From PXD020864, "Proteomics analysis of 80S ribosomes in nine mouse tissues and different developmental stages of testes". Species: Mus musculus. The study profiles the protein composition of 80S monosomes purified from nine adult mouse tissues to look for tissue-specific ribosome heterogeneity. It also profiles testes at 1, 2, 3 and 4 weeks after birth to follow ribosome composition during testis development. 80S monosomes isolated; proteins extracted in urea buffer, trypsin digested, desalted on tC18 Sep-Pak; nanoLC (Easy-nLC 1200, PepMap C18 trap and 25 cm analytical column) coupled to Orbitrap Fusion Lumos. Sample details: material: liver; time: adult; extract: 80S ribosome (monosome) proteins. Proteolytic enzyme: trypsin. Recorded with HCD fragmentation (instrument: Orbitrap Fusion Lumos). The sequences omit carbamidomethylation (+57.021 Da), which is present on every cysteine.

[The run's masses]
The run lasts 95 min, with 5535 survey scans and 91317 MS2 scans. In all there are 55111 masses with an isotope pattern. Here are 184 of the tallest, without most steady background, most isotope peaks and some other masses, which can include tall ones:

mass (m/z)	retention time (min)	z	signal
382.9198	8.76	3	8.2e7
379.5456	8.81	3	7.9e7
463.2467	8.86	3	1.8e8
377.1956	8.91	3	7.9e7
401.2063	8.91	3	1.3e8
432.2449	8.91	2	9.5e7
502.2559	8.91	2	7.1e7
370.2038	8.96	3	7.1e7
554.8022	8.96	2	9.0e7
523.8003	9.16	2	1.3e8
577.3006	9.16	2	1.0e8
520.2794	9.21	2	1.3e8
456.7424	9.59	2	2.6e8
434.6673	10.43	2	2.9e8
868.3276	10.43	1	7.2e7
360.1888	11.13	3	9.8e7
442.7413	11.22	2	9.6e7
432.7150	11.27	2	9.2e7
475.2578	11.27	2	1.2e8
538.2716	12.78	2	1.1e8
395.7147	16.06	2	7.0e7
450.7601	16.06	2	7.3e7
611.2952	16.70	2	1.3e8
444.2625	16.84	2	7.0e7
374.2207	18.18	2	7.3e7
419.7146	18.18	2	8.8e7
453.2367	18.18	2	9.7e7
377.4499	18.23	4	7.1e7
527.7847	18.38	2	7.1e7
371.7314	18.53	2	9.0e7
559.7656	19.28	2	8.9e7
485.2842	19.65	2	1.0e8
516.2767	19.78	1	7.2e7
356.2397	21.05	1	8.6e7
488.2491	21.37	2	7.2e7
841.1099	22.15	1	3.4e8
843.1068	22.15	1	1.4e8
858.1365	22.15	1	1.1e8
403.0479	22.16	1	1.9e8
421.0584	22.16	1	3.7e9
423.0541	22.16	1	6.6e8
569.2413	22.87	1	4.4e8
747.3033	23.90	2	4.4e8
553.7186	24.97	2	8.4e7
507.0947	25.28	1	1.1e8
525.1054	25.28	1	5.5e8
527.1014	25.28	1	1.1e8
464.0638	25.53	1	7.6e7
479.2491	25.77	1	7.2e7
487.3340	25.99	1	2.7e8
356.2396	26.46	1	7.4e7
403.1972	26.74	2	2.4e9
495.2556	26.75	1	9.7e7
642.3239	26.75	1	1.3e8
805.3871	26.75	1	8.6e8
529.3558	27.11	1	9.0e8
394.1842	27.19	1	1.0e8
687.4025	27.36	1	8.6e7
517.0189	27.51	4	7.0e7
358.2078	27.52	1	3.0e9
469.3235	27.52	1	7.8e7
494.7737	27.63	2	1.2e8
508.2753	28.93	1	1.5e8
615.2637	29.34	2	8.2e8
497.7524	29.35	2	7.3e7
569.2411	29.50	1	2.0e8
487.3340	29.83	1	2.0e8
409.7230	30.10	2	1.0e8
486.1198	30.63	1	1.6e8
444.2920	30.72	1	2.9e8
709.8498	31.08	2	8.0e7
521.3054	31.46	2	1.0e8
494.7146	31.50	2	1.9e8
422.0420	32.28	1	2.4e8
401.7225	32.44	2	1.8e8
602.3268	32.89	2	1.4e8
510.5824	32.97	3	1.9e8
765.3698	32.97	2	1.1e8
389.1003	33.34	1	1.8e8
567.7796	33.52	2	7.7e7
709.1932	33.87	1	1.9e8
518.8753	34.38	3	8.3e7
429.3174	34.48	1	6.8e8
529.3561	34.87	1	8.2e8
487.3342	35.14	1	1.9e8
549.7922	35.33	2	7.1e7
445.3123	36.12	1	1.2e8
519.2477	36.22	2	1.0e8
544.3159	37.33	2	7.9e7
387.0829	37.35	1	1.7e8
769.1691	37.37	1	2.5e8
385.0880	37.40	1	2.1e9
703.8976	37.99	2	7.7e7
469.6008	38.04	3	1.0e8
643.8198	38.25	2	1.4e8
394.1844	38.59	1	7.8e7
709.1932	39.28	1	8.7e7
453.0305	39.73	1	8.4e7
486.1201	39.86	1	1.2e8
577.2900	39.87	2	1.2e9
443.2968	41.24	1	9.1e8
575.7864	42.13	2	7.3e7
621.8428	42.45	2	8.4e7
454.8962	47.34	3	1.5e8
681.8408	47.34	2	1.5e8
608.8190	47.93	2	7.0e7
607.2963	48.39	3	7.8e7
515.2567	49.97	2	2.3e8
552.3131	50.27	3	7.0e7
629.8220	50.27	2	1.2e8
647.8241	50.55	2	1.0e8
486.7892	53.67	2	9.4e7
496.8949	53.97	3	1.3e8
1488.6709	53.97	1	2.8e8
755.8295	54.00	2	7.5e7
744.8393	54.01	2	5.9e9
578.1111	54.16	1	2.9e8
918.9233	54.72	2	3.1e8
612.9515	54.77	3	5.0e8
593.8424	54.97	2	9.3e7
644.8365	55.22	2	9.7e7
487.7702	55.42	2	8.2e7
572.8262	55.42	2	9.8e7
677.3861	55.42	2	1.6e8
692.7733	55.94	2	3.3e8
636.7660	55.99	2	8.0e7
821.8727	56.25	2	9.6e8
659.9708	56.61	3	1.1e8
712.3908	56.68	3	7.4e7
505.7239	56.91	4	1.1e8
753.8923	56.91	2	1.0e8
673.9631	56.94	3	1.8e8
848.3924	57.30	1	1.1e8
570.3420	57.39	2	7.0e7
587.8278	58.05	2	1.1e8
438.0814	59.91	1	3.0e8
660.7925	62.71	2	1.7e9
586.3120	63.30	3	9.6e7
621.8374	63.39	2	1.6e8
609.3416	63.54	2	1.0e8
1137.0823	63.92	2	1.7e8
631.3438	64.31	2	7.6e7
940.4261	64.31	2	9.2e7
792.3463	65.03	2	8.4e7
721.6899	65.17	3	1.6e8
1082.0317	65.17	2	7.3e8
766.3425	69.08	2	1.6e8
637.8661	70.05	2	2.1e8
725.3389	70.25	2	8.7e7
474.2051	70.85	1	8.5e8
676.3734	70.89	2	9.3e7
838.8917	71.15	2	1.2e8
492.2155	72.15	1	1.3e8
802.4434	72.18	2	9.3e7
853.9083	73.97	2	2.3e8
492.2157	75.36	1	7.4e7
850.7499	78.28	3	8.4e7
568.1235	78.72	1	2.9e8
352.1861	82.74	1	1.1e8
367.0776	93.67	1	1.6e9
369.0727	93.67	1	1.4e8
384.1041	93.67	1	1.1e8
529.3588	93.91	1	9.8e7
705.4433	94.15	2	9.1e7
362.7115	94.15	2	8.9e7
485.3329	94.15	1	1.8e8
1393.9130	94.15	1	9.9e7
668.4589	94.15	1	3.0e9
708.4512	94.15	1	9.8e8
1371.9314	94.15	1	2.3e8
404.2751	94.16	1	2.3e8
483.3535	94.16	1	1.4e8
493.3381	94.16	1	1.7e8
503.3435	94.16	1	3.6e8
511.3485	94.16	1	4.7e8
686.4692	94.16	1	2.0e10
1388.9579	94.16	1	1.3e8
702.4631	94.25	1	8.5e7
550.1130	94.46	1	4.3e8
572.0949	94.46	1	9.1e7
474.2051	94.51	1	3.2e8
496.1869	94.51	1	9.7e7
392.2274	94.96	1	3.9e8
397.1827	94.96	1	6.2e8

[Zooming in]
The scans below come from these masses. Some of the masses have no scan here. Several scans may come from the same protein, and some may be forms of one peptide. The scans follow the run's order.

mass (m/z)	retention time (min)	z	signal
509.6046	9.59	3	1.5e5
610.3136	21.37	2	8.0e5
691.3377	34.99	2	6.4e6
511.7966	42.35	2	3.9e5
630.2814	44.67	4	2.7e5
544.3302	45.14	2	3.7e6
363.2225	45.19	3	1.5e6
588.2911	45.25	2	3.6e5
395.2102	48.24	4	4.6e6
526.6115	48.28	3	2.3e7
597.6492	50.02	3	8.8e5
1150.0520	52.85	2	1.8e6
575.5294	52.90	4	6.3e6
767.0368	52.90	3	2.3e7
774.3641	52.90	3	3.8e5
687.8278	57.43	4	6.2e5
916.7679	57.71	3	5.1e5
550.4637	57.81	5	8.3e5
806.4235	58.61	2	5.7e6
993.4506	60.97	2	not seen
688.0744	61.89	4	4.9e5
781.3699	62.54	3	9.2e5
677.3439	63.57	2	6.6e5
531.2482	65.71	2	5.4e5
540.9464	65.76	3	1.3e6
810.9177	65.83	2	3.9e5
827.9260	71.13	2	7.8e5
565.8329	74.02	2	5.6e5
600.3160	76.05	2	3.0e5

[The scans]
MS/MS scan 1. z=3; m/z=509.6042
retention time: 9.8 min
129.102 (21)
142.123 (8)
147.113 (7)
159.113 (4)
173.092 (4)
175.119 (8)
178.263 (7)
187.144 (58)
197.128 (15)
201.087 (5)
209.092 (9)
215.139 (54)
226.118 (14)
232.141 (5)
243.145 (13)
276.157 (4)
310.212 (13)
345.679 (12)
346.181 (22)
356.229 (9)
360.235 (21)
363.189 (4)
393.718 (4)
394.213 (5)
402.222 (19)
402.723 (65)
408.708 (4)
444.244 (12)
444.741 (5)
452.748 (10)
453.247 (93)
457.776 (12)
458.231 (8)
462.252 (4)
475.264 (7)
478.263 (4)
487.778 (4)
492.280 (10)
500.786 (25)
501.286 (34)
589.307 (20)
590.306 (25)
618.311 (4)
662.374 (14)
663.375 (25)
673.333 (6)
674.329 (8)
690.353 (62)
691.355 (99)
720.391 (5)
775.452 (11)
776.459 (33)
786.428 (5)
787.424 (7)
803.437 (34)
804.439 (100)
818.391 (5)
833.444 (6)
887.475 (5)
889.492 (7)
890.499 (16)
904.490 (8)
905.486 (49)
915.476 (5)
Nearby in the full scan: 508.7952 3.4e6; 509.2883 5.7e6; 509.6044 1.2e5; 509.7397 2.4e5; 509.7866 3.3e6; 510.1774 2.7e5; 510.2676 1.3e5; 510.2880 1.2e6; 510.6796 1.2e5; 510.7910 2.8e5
Peptide matches: no reliable match

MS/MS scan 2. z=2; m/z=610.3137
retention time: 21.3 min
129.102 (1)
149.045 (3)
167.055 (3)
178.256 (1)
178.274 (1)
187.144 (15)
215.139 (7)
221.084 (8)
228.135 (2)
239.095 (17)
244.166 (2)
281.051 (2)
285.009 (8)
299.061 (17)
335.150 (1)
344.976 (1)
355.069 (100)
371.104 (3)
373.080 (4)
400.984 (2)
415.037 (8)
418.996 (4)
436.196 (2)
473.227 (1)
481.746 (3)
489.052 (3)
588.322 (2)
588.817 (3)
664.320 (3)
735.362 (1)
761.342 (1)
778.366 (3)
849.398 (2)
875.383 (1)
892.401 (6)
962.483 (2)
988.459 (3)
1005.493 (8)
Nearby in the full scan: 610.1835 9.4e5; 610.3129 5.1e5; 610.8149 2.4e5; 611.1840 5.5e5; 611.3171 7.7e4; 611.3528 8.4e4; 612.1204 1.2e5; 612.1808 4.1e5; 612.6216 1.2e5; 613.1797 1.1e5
Peptide matches:
1. TILNNGK[Carbamyl]TCR 85%
Peak identities: a(2) (187.144); b(2) (215.139); y(2) (335.150); y(3) (436.196); y(5) (664.320); y(6)-NH3 (761.342); y(6) (778.366); y(7)-NH3 (875.383); y(7) (892.401); y(8)-NH3 (988.459); y(8) (1005.493)

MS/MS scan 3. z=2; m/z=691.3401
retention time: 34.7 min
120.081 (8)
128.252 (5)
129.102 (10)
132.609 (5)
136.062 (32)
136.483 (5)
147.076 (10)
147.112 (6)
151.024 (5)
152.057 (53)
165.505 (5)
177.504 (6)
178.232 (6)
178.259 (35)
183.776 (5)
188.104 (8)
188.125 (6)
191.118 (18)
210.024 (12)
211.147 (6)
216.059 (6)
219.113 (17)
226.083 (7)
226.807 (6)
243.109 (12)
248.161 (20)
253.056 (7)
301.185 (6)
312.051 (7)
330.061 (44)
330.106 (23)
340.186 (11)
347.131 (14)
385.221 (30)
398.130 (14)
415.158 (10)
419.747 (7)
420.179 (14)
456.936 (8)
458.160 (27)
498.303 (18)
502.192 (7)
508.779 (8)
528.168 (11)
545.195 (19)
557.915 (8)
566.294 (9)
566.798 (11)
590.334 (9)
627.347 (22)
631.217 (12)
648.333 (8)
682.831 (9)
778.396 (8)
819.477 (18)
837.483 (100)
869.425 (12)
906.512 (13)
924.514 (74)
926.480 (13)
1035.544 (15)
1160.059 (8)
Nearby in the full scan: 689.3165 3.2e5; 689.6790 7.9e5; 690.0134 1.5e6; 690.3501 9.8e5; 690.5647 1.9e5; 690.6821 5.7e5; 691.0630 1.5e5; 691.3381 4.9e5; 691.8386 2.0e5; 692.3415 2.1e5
Peptide matches:
1. [Carbamyl]-GDNQSPIELHTK 90%
Peak identities: y(1)-H2O (129.102); y(1) (147.112); b(2) (216.059); internal-NQ (243.109); y(2) (248.161); b(3) (330.106); internal-PIE (340.186); y(3) (385.221); b(4) (458.160); y(4) (498.303); b(5)-NH3 (528.168); b(5) (545.195); y(5) (627.347); prec-NH3++ (682.831); y(7)-H2O (819.477); y(7) (837.483); y(8)-H2O (906.512); y(8) (924.514); y(9)-NH3 (1035.544)

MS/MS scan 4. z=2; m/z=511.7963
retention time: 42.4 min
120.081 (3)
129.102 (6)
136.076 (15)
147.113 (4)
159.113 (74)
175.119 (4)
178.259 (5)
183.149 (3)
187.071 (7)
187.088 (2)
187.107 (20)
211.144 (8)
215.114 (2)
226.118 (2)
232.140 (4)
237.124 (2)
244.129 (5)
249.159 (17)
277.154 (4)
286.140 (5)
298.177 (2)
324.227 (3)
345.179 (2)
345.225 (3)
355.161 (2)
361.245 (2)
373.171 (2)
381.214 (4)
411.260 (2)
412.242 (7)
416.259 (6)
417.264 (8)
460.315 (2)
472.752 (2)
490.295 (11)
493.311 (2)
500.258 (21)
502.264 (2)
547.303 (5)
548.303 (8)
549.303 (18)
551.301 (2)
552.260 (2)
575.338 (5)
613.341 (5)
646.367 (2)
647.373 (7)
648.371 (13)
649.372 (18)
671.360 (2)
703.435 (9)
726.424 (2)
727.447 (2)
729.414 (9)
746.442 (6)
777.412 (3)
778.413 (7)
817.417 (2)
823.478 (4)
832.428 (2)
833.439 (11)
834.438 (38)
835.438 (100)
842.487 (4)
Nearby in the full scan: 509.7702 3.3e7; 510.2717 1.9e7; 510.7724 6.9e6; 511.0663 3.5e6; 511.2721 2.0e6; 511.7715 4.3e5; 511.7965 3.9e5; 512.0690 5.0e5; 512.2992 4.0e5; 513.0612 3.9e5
Peptide matches:
1. YLK[Carbamyl]DVTLK 40%
Peak identities: y(1)-H2O (129.102); imm(Y) (136.076); y(1) (147.113); a(2) (249.159); b(2) (277.154); y(3) (361.245); y(4) (460.315); y(5) (575.338); y(6)-NH3 (729.414); y(6) (746.442); y(7)-NH3 (842.487)

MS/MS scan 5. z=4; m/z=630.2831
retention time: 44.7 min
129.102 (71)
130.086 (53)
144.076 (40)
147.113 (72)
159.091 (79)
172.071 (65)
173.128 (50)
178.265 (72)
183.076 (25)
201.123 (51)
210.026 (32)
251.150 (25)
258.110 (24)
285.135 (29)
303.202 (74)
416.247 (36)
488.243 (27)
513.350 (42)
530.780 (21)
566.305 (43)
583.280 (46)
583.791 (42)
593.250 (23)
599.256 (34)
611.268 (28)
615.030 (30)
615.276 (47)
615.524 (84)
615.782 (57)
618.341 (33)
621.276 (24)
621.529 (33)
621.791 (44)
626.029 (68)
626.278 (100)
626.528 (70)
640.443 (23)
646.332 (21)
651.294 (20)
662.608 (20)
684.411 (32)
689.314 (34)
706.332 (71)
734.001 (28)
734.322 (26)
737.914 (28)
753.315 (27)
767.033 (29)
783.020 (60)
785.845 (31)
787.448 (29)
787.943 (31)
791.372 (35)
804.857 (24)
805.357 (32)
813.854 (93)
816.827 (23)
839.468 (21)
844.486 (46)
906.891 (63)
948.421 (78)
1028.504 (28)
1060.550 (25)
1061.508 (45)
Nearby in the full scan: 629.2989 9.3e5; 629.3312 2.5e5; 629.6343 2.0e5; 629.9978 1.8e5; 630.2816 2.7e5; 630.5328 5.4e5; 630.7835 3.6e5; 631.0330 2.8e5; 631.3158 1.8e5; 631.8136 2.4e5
Peptide matches:
1. [Carbamyl]-QFHLHWGSSDDHGSEHTVDGVK 30%
Peak identities: y(1)-H2O (129.102); y(1)-NH3 (130.086); a(1) (144.076); y(1) (147.113); imm(W) (159.091); b(1) (172.071); y(3) (303.202); y(11)++ (583.280); y(6) (618.341); prec-NH3++++ (626.029); prec-NH3++++ isotope (626.278); prec-NH3++++ 2nd isotope (626.528); b(5)-NH3 (689.314); b(5) (706.332); y(20)+++ (734.001); y(21)+++ (783.020); y(16)-H2O++ (804.857); y(16)-H2O++ isotope (805.357); y(16)++ (813.854); y(17)++ (906.891); y(10) (1028.504)

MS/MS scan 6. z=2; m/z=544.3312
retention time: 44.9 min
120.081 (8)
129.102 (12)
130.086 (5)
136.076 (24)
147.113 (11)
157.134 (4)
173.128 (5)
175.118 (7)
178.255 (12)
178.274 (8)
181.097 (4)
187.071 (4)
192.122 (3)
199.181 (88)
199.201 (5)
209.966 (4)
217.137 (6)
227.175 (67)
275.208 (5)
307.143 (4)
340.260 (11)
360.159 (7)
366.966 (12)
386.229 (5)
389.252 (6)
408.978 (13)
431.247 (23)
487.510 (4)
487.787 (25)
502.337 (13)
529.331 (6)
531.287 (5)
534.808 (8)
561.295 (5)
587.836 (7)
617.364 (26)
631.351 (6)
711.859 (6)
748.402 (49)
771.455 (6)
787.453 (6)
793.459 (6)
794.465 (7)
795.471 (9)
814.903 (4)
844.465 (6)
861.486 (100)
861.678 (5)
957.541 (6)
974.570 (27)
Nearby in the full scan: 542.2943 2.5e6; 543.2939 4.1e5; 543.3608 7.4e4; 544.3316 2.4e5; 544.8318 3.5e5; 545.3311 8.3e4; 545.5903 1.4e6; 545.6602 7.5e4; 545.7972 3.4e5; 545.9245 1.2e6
Peptide matches:
1. ILLMDLNKK 99%
Peak identities: y(1)-H2O (129.102); y(1)-NH3 (130.086); y(1) (147.113); a(2) (199.181); b(2) (227.175); y(2) (275.208); b(3) (340.260); internal-LMD (360.159); y(3) (389.252); y(7)++ (431.247); y(8)++ (487.787); y(4) (502.337); y(5) (617.364); y(6) (748.402); y(7)-NH3 (844.465); y(7) (861.486); y(8)-NH3 (957.541); y(8) (974.570)

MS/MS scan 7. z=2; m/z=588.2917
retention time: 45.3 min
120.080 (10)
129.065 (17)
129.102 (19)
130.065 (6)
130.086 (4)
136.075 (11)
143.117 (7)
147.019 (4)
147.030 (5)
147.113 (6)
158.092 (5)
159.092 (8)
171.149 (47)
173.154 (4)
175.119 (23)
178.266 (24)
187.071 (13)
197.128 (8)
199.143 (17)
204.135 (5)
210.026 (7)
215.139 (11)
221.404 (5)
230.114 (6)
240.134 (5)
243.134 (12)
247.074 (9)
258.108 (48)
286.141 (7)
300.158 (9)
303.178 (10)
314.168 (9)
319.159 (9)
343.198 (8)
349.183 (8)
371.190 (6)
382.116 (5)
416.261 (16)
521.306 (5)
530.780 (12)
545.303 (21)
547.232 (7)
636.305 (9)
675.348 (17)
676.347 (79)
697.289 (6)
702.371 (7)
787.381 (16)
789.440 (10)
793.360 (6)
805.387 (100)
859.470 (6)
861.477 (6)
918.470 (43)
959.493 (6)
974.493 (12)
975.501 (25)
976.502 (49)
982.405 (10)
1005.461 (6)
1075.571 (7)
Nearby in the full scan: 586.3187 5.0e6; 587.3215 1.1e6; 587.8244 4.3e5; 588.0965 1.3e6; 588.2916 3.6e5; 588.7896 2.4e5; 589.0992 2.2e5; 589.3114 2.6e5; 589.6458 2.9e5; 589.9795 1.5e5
Peptide matches:
1. AGEIEMELQR 99%
Peak identities: b(2) (129.065); y(1)-NH3 (158.092); y(1) (175.119); internal-GE (187.071); internal-EI-CO (215.139); a(3) (230.114); internal-EI (243.134); b(3) (258.108); y(2) (303.178); a(4) (343.198); b(4) (371.190); y(3) (416.261); y(4) (545.303); y(5) (676.347); y(6)-H2O (787.381); y(6) (805.387); y(7) (918.470)

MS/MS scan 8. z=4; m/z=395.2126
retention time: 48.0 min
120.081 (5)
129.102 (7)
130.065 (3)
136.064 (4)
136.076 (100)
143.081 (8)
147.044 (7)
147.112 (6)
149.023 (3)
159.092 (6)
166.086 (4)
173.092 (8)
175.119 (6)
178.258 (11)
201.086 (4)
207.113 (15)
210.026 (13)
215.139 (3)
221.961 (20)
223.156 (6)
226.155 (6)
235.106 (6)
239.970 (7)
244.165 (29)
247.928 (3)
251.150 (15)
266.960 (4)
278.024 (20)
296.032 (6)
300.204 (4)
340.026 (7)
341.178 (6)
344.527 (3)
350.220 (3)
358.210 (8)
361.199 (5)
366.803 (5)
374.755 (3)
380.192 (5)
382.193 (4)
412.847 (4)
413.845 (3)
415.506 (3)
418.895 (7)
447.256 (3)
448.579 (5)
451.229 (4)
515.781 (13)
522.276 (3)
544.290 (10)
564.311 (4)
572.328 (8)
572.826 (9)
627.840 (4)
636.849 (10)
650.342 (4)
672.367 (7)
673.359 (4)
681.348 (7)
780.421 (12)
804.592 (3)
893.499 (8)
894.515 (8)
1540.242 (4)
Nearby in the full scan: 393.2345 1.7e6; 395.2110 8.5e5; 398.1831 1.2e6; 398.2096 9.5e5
Peptide matches:
1. YAAELHLVHWNPK 90%
Peak identities: y(1)-H2O (129.102); imm(Y) (136.076); internal-AA (143.081); y(1) (147.112); imm(W) (159.092); internal-AE-CO (173.092); internal-AE (201.086); a(2) (207.113); internal-LH-CO (223.156); y(2)-H2O (226.155); b(2) (235.106); y(2) (244.165); internal-LH (251.150); y(5)++ (341.178); internal-HLV (350.220); y(3) (358.210); internal-ELH (380.192); y(6)-NH3++ (382.193); y(7)++ (447.256); y(11)+++ (448.579); internal-AELH (451.229); y(8)++ (515.781); y(4) (544.290); y(9)++ (572.328); y(9)++ isotope (572.826); y(10)-H2O++ (627.840); y(10)++ (636.849); y(11)++ (672.367); y(5) (681.348); y(6) (780.421); y(7) (893.499)

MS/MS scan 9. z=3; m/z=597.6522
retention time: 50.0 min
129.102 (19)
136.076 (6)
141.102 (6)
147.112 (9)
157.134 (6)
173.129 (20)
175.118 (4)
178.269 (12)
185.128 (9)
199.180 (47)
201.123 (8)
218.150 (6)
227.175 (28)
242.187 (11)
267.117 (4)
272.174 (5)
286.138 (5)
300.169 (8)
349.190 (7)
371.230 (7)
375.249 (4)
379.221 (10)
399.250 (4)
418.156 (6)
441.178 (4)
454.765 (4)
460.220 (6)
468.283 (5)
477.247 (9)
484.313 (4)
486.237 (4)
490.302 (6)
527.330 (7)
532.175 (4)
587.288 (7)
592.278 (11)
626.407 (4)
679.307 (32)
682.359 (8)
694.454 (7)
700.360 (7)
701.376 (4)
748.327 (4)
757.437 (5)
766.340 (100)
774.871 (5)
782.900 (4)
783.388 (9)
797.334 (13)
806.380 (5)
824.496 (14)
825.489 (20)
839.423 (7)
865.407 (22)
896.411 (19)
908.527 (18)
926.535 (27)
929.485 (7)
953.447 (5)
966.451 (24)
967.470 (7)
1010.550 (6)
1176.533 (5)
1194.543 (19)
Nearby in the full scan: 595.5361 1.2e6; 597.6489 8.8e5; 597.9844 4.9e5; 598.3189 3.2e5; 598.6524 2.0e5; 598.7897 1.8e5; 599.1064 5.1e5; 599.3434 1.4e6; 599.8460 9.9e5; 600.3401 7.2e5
Peptide matches:
1. LLLKEPMTVSSDQMAK 99%
Peak identities: y(1)-H2O (129.102); y(1) (147.112); a(2) (199.180); y(2)-NH3 (201.123); y(2) (218.150); b(2) (227.175); internal-LK (242.187); y(3) (349.190); internal-LKE (371.230); internal-SSDQ (418.156); b(8)-H2O++ (454.765); y(4)-NH3 (460.220); internal-LKEP (468.283); y(4) (477.247); internal-LLKE (484.313); internal-KEPM (486.237); y(5) (592.278); y(6) (679.307); b(6) (694.454); y(7)-H2O (748.327); y(7) (766.340); b(7) (825.489); y(15)++ (839.423); y(8) (865.407); b(8)-H2O (908.527); b(8) (926.535); y(9) (966.451); y(11)-H2O (1176.533); y(11) (1194.543)

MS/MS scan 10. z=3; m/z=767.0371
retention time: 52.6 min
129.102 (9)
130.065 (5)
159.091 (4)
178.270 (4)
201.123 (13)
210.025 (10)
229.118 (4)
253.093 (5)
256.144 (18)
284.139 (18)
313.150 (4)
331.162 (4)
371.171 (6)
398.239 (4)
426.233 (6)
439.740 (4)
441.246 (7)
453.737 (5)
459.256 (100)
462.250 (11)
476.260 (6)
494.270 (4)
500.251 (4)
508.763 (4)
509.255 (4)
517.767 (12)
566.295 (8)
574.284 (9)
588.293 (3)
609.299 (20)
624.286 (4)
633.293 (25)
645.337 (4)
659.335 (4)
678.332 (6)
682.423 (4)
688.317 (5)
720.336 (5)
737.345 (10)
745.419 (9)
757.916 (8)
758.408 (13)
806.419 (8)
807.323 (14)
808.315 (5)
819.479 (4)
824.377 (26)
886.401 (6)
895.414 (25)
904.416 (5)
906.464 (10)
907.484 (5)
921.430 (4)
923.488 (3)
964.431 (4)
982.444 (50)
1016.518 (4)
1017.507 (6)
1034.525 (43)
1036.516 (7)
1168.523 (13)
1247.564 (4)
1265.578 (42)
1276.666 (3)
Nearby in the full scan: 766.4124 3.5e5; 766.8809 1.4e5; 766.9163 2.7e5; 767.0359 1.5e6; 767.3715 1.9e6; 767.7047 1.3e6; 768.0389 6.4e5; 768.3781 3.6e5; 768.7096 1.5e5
Peptide matches:
1. DIKHDPSLQPWSASYDPGSAK 99%
Peak identities: y(1)-H2O (129.102); imm(W) (159.091); a(2) (201.123); b(2) (229.118); internal-HD (253.093); internal-PW-CO (256.144); internal-PW (284.139); internal-PGSA (313.150); internal-PWS (371.171); internal-PSLQ (426.233); y(5)-H2O (441.246); b(8)++ (453.737); y(5) (459.256); b(4)-H2O (476.260); b(4) (494.270); b(9)-H2O++ (508.763); b(9)-NH3++ (509.255); b(9)++ (517.767); b(10)++ (566.295); y(6) (574.284); b(5) (609.299); y(12)-H2O++ (624.286); y(12)++ (633.293); b(11)++ (659.335); y(13)-H2O++ (688.317); y(7) (737.345); y(8) (824.377); y(9) (895.414); b(8) (906.464); y(10)-H2O (964.431); y(10) (982.444); b(9)-H2O (1016.518); b(9)-NH3 (1017.507); b(9) (1034.525); y(11) (1168.523); y(12)-H2O (1247.564); y(12) (1265.578)

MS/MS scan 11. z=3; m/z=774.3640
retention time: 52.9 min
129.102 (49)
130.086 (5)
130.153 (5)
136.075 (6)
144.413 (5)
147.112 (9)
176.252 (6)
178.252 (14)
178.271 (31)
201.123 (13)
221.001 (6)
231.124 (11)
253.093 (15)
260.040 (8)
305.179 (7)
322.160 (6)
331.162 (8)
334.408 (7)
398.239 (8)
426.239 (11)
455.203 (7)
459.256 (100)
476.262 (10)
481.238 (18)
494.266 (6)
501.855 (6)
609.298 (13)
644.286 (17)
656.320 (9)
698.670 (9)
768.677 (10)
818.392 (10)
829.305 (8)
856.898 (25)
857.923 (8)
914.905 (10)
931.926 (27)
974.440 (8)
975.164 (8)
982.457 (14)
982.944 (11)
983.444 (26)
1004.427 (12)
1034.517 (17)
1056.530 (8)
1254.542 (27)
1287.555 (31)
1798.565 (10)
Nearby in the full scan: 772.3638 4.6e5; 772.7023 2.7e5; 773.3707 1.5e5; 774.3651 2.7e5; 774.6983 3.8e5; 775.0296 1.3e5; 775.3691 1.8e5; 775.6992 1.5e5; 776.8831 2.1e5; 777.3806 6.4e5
Peptide matches:
1. DIKHDPSLQPWSASYDPGSAK + a sodium ion in place of a proton (+21.982 Da) (site open) 40%
Peak identities: y(1)-H2O (129.102); y(1)-NH3 (130.086); imm(Y) (136.075); y(1) (147.112); a(2) (201.123); internal-HD (253.093); y(3) (305.179); y(5) (459.256); b(4)-H2O (476.262); b(4) (494.266); b(5) (609.298); y(12)++ (644.286); prec-NH3+++ (768.677); y(16)++ (856.898); b(16)++ (931.926); y(18)-NH3++ (974.440); y(18)++ (982.944); y(18)++ isotope (983.444); y(10) (1004.427); b(9) (1034.517); y(12) (1287.555)

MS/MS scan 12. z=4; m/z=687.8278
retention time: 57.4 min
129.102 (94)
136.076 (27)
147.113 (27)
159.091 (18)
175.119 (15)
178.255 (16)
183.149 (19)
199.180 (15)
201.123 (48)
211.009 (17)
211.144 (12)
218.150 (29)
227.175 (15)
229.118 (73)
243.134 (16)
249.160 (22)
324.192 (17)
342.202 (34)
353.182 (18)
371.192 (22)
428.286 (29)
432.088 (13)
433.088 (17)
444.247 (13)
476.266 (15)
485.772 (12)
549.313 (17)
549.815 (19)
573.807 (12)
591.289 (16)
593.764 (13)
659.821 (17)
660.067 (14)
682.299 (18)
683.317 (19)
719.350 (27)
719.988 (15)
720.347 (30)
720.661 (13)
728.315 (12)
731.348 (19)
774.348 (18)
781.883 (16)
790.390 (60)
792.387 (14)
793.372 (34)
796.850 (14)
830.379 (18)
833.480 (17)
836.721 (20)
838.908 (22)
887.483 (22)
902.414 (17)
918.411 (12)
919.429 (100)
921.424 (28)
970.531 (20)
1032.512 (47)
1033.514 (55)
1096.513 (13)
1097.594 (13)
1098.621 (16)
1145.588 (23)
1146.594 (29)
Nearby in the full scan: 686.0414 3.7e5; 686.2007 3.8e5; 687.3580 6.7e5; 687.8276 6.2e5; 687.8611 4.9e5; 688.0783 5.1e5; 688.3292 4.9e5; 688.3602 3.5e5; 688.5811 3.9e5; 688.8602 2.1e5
Peptide matches:
1. [Acetyl]-AKEWGYASHNGPDHWHELYPIAK 99%
Peak identities: y(1)-H2O (129.102); imm(Y) (136.076); y(1) (147.113); imm(W) (159.091); y(2)-NH3 (201.123); y(2) (218.150); b(3)-H2O (353.182); b(3) (371.192); y(4) (428.286); y(8)++ (485.772); b(10)++ (593.764); b(17)+++ (682.299); prec-H2O++++ (683.317); b(18)+++ (719.988); b(13)++ (728.315); y(19)+++ (731.348); b(19)+++ (774.348); y(13)++ (781.883); y(20)+++ (793.372); b(14)++ (796.850); b(7)-H2O (830.379); y(7) (833.480); y(14)++ (838.908); b(8)-NH3 (918.411); y(8) (970.531); y(19)++ (1096.513)
Probably co-isolated: EVLLEAQDMAVR, charge 2, m/z 687.36; its peaks: y(1) (175.119); b(2) (229.118); b(3) (342.202); y(4) (476.266); y(5) (591.289); y(6) (719.350); y(7) (790.390); y(8) (919.429); y(9) (1032.512)

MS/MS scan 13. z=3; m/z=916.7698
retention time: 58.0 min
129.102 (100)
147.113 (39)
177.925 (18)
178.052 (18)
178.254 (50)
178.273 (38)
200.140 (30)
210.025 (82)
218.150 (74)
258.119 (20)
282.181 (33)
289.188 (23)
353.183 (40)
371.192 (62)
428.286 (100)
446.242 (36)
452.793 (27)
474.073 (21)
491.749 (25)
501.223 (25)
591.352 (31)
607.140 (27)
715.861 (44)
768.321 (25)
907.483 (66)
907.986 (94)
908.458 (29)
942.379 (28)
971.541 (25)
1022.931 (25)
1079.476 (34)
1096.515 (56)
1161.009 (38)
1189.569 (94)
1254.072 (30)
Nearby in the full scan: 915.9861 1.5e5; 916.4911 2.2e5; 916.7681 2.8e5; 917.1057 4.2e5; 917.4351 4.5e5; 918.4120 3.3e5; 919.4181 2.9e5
Same neutral mass as scan 12, in a different charge state. The peaks in common include that scan's b(3), y(1), y(2), y(4) and y(19)++.
Peptide matches:
1. [Acetyl]-AKEWGYASHNGPDHWHELYPIAK 90%
Peak identities: y(1)-H2O (129.102); y(1) (147.113); y(2)-H2O (200.140); y(2) (218.150); internal-PIA (282.181); b(3)-H2O (353.183); b(3) (371.192); y(4) (428.286); y(5) (591.352); b(17)++ (1022.931); b(18)++ (1079.476); y(19)++ (1096.515); b(19)++ (1161.009); y(20)++ (1189.569); y(21)++ (1254.072)

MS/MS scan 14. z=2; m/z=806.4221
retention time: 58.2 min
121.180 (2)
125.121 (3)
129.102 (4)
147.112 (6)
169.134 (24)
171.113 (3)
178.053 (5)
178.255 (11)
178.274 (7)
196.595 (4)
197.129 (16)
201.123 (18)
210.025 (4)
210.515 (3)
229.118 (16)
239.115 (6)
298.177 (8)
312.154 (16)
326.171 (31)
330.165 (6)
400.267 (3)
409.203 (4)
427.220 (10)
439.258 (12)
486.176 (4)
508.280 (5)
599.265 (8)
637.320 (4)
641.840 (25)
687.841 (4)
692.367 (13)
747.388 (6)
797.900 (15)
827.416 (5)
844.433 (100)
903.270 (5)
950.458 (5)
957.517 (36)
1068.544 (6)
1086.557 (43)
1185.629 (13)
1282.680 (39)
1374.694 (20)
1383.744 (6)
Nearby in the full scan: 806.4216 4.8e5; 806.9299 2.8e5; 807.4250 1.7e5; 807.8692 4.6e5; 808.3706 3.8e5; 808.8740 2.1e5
Peptide matches:
1. EVTPVELPNCNLVK 99%
Peak identities: y(1)-H2O (129.102); y(1) (147.112); internal-PV-CO (169.134); internal-PV (197.129); a(2) (201.123); b(2) (229.118); internal-VTP (298.177); b(3)-H2O (312.154); internal-PVE (326.171); b(3) (330.165); b(4)-H2O (409.203); b(4) (427.220); internal-PVEL (439.258); internal-PNCN (486.176); b(5)-H2O (508.280); b(6)-H2O (637.320); y(11)++ (641.840); y(12)++ (692.367); y(6) (747.388); prec-NH3++ (797.900); y(7)-NH3 (827.416); y(7) (844.433); y(8) (957.517); y(9)-H2O (1068.544); y(9) (1086.557); y(10) (1185.629); y(11) (1282.680); y(12) (1383.744)

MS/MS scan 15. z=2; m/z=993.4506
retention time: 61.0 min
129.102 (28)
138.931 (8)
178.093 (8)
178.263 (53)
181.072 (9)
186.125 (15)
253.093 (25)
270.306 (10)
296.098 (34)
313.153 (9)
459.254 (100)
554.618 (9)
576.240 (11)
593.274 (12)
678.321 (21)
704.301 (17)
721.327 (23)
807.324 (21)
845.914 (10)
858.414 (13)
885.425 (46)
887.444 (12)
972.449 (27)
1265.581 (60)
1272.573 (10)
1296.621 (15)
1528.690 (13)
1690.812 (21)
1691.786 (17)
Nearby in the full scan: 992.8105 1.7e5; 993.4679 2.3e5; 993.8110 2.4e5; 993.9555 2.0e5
Peptide matches:
1. [Carbamyl]-HDPSLQPWSASYDPGSAK 40%
Peak identities: y(1)-H2O (129.102); b(1) (181.072); b(2) (296.098); internal-PGSA (313.153); y(5) (459.254); b(5) (593.274); b(6)-NH3 (704.301); b(6) (721.327); y(16)++ (845.914); y(12) (1265.581); y(16) (1690.812)

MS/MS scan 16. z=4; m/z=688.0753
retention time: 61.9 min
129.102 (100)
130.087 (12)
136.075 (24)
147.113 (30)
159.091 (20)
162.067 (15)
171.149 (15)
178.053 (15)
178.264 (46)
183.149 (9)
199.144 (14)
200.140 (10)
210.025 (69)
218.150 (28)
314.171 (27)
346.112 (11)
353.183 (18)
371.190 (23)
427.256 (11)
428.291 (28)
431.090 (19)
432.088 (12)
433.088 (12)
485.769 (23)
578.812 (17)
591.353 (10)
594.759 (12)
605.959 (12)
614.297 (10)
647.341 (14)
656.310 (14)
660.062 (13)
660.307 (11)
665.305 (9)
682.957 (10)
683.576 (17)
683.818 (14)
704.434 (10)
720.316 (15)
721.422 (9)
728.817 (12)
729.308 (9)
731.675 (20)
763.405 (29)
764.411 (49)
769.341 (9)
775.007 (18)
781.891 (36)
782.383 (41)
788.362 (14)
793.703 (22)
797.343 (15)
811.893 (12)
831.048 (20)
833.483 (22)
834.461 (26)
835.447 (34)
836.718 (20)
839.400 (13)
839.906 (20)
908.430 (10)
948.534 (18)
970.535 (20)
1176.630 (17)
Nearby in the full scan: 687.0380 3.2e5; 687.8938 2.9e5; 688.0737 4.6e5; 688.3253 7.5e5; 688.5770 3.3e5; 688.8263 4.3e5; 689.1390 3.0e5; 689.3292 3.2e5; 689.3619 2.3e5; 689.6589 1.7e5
Peptide matches: unidentified

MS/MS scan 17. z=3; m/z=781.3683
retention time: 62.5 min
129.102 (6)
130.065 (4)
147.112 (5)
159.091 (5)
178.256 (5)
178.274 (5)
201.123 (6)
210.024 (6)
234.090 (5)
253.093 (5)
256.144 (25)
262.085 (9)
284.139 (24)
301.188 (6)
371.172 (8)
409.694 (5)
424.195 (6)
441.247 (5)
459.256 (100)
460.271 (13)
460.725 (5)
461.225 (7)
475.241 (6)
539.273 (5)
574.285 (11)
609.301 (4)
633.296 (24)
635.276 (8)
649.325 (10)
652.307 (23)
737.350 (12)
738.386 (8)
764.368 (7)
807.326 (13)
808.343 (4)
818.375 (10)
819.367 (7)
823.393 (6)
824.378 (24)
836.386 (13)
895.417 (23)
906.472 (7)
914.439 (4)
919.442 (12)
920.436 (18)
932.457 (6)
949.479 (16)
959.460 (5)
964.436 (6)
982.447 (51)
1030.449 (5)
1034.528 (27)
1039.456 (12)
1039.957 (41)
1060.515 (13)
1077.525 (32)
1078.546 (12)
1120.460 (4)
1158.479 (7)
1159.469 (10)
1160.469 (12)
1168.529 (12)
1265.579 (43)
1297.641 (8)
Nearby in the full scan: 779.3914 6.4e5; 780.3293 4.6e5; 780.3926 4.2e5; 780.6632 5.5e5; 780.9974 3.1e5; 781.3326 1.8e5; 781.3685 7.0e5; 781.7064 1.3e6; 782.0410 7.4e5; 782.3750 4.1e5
Compared with scan 10, this peptide measures about 42.99 Da heavier. Shared peaks include that scan's y(6), y(7), y(8), y(9), y(10), y(11), y(12) and y(12)++. Moved by the same mass, divided by the ion's charge: that scan's b(5) to 652.307, b(8) to 949.479, b(8)++ to 475.241, b(9) to 1077.525, b(9)++ to 539.273.
Peptide matches:
1. DIK[Carbamyl]HDPSLQPWSASYDPGSAK 75%
2. [Carbamyl]-DIKHDPSLQPWSASYDPGSAK 15%
These differ only in where the modification sits.
Peak identities under the best match: y(1)-H2O (129.102); y(1) (147.112); imm(W) (159.091); a(2) (201.123); internal-HD (253.093); internal-PW-CO (256.144); internal-PW (284.139); internal-PWS (371.172); b(7)-H2O++ (409.694); internal-K[Carbamyl]HD (424.195); y(5)-H2O (441.247); y(5) (459.256); b(8)++ (475.241); b(9)++ (539.273); y(6) (574.285); y(12)++ (633.296); b(5)-NH3 (635.276); b(5) (652.307); y(7) (737.350); b(7)-H2O (818.375); b(7)-NH3 (819.367); y(8) (824.378); b(7) (836.386); y(9) (895.417); b(8)-NH3 (932.457); b(8) (949.479); y(10)-H2O (964.436); y(10) (982.447); b(9)-NH3 (1060.515); b(9) (1077.525); y(11) (1168.529); y(12) (1265.579)

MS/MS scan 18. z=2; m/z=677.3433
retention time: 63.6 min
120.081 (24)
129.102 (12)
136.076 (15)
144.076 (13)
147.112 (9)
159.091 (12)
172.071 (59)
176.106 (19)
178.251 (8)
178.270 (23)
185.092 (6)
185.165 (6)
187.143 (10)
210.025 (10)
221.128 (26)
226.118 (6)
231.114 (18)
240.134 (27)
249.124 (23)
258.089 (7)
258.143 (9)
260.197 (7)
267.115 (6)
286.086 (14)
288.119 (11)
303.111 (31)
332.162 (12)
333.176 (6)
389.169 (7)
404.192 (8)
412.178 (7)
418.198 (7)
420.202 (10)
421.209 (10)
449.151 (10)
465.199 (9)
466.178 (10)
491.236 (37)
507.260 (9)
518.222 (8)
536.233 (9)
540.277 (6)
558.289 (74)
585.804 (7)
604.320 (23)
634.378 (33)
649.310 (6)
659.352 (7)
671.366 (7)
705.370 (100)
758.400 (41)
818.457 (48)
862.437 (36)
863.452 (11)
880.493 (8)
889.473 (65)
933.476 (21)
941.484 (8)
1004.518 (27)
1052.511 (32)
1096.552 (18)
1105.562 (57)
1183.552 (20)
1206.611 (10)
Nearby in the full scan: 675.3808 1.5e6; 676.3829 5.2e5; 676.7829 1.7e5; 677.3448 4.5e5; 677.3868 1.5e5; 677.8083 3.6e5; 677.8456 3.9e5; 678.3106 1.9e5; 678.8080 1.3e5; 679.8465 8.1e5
Peptide matches:
1. FTTDAITLAMNR 99%
Peak identities: imm(F) (120.081); a(2) (221.128); b(2)-H2O (231.114); b(2) (249.124); internal-TDA (288.119); b(3)-H2O (332.162); internal-TTDA (389.169); y(3) (420.202); b(4) (465.199); y(4) (491.236); b(5)-H2O (518.222); b(5) (536.233); y(5) (604.320); b(6) (649.310); y(6) (705.370); y(7) (818.457); b(8) (863.452); y(9) (1004.518); y(10) (1105.562); y(11) (1206.611)

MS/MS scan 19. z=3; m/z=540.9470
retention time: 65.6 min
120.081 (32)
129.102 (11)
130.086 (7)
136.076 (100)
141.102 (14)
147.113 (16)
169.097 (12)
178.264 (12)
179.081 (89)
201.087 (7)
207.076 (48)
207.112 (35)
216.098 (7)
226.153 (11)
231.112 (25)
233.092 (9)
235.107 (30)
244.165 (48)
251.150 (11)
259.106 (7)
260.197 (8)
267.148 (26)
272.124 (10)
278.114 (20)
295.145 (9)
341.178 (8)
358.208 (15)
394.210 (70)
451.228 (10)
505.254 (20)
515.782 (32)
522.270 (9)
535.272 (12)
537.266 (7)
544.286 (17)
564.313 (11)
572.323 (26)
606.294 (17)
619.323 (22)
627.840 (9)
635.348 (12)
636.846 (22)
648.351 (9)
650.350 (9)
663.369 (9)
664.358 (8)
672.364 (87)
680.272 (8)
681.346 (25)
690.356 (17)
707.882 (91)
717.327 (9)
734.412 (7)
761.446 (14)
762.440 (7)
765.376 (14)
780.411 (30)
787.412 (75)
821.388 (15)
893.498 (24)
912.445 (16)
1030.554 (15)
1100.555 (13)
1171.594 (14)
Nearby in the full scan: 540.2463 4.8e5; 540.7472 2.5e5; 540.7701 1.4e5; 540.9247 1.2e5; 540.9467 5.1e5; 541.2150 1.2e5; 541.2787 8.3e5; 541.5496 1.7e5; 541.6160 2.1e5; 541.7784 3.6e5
Relative to scan 8, the neutral mass is about 43.00 Da heavier. Recurring here: that scan's y(5), y(5)++, y(6), y(7), y(8)++, y(9)++, y(10)++ and y(11)++.
Peptide matches:
1. [Carbamyl]-YAAELHLVHWNPK 85%
Peak identities: y(1)-H2O (129.102); y(1)-NH3 (130.086); imm(Y) (136.076); y(1) (147.113); a(1) (179.081); internal-AE (201.087); b(1) (207.076); y(2)-H2O (226.153); y(2) (244.165); internal-LH (251.150); internal-AAE (272.124); b(2) (278.114); y(5)++ (341.178); y(3) (358.208); internal-AELH (451.228); y(8)++ (515.782); prec-NH3+++ (535.272); y(4) (544.286); y(9)++ (572.323); y(10)-H2O++ (627.840); y(10)++ (636.846); y(11)++ (672.364); y(5) (681.346); y(12)++ (707.882); y(6) (780.411); y(7) (893.498); y(8) (1030.554)

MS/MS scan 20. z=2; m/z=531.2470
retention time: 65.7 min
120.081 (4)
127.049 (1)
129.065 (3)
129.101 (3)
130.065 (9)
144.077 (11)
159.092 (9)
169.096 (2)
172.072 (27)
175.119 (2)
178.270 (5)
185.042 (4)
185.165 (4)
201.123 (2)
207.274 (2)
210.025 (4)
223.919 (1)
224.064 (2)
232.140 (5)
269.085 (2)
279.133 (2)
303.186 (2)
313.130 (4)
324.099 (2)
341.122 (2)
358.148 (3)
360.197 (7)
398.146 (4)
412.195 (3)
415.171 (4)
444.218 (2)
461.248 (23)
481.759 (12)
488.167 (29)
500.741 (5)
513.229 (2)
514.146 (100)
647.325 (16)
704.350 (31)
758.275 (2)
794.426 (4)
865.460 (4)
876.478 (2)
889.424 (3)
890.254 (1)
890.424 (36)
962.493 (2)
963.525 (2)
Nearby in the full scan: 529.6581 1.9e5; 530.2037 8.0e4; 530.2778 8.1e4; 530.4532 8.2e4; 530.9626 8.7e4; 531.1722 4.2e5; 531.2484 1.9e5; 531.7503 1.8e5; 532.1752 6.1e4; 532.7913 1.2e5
Peptide matches:
1. [Carbamyl]-QWGWTQGR 85%
Peak identities: a(1) (144.077); imm(W) (159.092); b(1) (172.072); y(1) (175.119); y(2) (232.140); b(2)-NH3 (341.122); b(2) (358.148); y(3) (360.197); b(3)-NH3 (398.146); b(3) (415.171); y(4)-NH3 (444.218); y(4) (461.248); y(5) (647.325); y(6) (704.350); y(7) (890.424)

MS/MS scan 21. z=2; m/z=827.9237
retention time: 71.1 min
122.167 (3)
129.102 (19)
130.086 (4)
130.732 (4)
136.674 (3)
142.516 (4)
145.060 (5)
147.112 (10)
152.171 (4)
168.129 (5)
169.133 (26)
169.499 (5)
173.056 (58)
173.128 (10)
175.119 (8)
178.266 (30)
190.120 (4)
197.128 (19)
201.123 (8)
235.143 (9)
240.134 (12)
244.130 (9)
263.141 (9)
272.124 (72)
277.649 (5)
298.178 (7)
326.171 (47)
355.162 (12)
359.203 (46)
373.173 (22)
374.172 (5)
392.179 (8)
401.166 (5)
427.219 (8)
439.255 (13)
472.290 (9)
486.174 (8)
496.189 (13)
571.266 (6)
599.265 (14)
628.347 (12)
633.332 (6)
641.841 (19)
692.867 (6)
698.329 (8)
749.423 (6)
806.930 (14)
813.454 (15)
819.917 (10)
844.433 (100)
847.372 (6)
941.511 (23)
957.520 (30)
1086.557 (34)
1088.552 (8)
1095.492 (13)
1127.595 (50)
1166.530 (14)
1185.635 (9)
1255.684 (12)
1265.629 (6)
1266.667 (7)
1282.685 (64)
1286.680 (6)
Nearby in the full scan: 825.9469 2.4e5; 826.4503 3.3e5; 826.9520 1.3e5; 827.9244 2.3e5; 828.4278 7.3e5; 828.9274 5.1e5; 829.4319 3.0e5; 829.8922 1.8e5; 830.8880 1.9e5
Against scan 14, the neutral mass is about 43.00 Da heavier. Shared peaks include that scan's y(1), y(7), y(8), y(9), y(10), y(11) and y(11)++. Shifted by that mass: that scan's b(2) to 272.124, b(3) to 373.173.
Peptide matches:
1. [Carbamyl]-EVTPVELPNCNLVK 90%
Peak identities: y(1)-H2O (129.102); y(1)-NH3 (130.086); a(1) (145.060); y(1) (147.112); internal-PV-CO (169.133); b(1) (173.056); internal-VT-CO (173.128); internal-PV (197.128); internal-VT (201.123); a(2) (244.130); b(2) (272.124); internal-VTP (298.178); internal-PVE (326.171); b(3)-H2O (355.162); b(3) (373.173); internal-TPVE (427.219); internal-PVEL (439.255); internal-PNCN (486.174); y(5) (633.332); y(11)++ (641.841); b(6) (698.329); y(7) (844.433); y(8) (957.520); y(9) (1086.557); y(10) (1185.635); y(11) (1282.685)

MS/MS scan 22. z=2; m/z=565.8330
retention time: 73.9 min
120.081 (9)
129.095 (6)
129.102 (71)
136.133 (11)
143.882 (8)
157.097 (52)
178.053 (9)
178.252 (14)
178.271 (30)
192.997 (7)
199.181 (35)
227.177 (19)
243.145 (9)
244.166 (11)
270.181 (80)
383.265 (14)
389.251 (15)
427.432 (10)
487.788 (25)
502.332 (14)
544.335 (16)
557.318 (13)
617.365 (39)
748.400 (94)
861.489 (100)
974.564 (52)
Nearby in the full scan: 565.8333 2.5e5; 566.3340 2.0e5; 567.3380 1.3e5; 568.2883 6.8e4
Relative to scan 6, the neutral mass is about 43.00 Da heavier. Recurring here: that scan's y(3), y(4), y(5), y(6), y(7), y(8) and y(8)++. Moved by the same mass: scan 6's b(2) to 270.181, b(3) to 383.265.
Peptide matches:
1. [Carbamyl]-ILLMDLNKK 90%
Peak identities: a(1) (129.102); b(1) (157.097); internal-LL-CO (199.181); internal-LL (227.177); internal-NK (243.145); b(2) (270.181); b(3) (383.265); y(3) (389.251); y(8)++ (487.788); y(4) (502.332); prec-NH3++ (557.318); y(5) (617.365); y(6) (748.400); y(7) (861.489); y(8) (974.564)

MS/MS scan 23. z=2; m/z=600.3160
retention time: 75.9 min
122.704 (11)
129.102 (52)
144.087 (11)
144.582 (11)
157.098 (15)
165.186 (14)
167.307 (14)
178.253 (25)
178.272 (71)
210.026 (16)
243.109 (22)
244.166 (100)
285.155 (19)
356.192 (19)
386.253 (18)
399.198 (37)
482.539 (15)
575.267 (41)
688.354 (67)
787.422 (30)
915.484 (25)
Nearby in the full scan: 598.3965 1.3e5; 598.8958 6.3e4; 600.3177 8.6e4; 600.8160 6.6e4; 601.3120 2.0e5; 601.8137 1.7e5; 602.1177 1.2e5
Peptide matches:
1. [Carbamyl]-IQNILSEDPK 90%
Peak identities: a(1) (129.102); b(1) (157.098); internal-QN (243.109); y(2) (244.166); b(2) (285.155); internal-QNI (356.192); b(3) (399.198); y(5) (575.267); y(6) (688.354); y(8) (915.484)

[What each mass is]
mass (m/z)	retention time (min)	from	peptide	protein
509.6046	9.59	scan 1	unknown	-
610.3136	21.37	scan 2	TILNNGK[Carbamyl]TCR	Ca3
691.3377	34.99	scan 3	[Carbamyl]-GDNQSPIELHTK	Ca3
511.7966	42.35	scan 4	YLK[Carbamyl]DVTLK (only a guess)	Rpl17, if the peptide is right
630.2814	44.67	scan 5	[Carbamyl]-QFHLHWGSSDDHGSEHTVDGVK (only a guess)	Ca3, if the peptide is right
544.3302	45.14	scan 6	ILLMDLNKK	Pon1
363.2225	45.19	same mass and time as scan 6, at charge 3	ILLMDLNKK	Pon1
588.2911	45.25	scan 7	AGEIEMELQR	Gpt2
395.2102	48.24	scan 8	YAAELHLVHWNPK	Ca3
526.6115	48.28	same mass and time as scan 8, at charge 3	YAAELHLVHWNPK	Ca3
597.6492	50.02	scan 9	LLLKEPMTVSSDQMAK	Ca3
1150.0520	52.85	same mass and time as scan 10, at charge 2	DIKHDPSLQPWSASYDPGSAK	Ca3
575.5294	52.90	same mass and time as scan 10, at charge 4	DIKHDPSLQPWSASYDPGSAK	Ca3
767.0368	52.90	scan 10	DIKHDPSLQPWSASYDPGSAK	Ca3
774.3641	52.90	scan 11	DIKHDPSLQPWSASYDPGSAK plus a sodium ion in place of a proton (+21.982 Da), site not determined (only a guess)	Ca3, if the peptide is right
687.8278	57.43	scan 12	[Acetyl]-AKEWGYASHNGPDHWHELYPIAK	Ca3
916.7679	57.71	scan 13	[Acetyl]-AKEWGYASHNGPDHWHELYPIAK	Ca3
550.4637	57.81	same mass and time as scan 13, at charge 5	[Acetyl]-AKEWGYASHNGPDHWHELYPIAK	Ca3
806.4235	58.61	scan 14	EVTPVELPNCNLVK	Pon1
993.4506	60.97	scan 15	[Carbamyl]-HDPSLQPWSASYDPGSAK (only a guess)	Ca3, if the peptide is right
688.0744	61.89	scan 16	unknown	-
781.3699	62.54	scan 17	DIK[Carbamyl]HDPSLQPWSASYDPGSAK (site uncertain)	Ca3
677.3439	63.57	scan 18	FTTDAITLAMNR	Psmb9 (or a close relative)
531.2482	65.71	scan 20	[Carbamyl]-QWGWTQGR	Rpl17
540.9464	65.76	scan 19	[Carbamyl]-YAAELHLVHWNPK	Ca3
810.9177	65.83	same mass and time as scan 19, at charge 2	[Carbamyl]-YAAELHLVHWNPK	Ca3
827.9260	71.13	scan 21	[Carbamyl]-EVTPVELPNCNLVK	Pon1
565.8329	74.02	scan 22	[Carbamyl]-ILLMDLNKK	Pon1
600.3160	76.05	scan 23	[Carbamyl]-IQNILSEDPK	Pon1

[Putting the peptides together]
- Scans 2, 3, 8, 9, 10, 12, 13, 17 and 19: 6 peptides of Carbonic anhydrase 3 (Ca3, P16015). These scans cover residues 2-67, 114-126 and 209-224 of its 260 residues. Scans 5, 11 and 15 may belong here too.
- Scans 6, 14, 21, 22 and 23: 3 peptides of Serum paraoxonase/arylesterase 1 (Pon1, P52430). These scans cover residues 33-46, 85-93 and 307-316 of its 355 residues.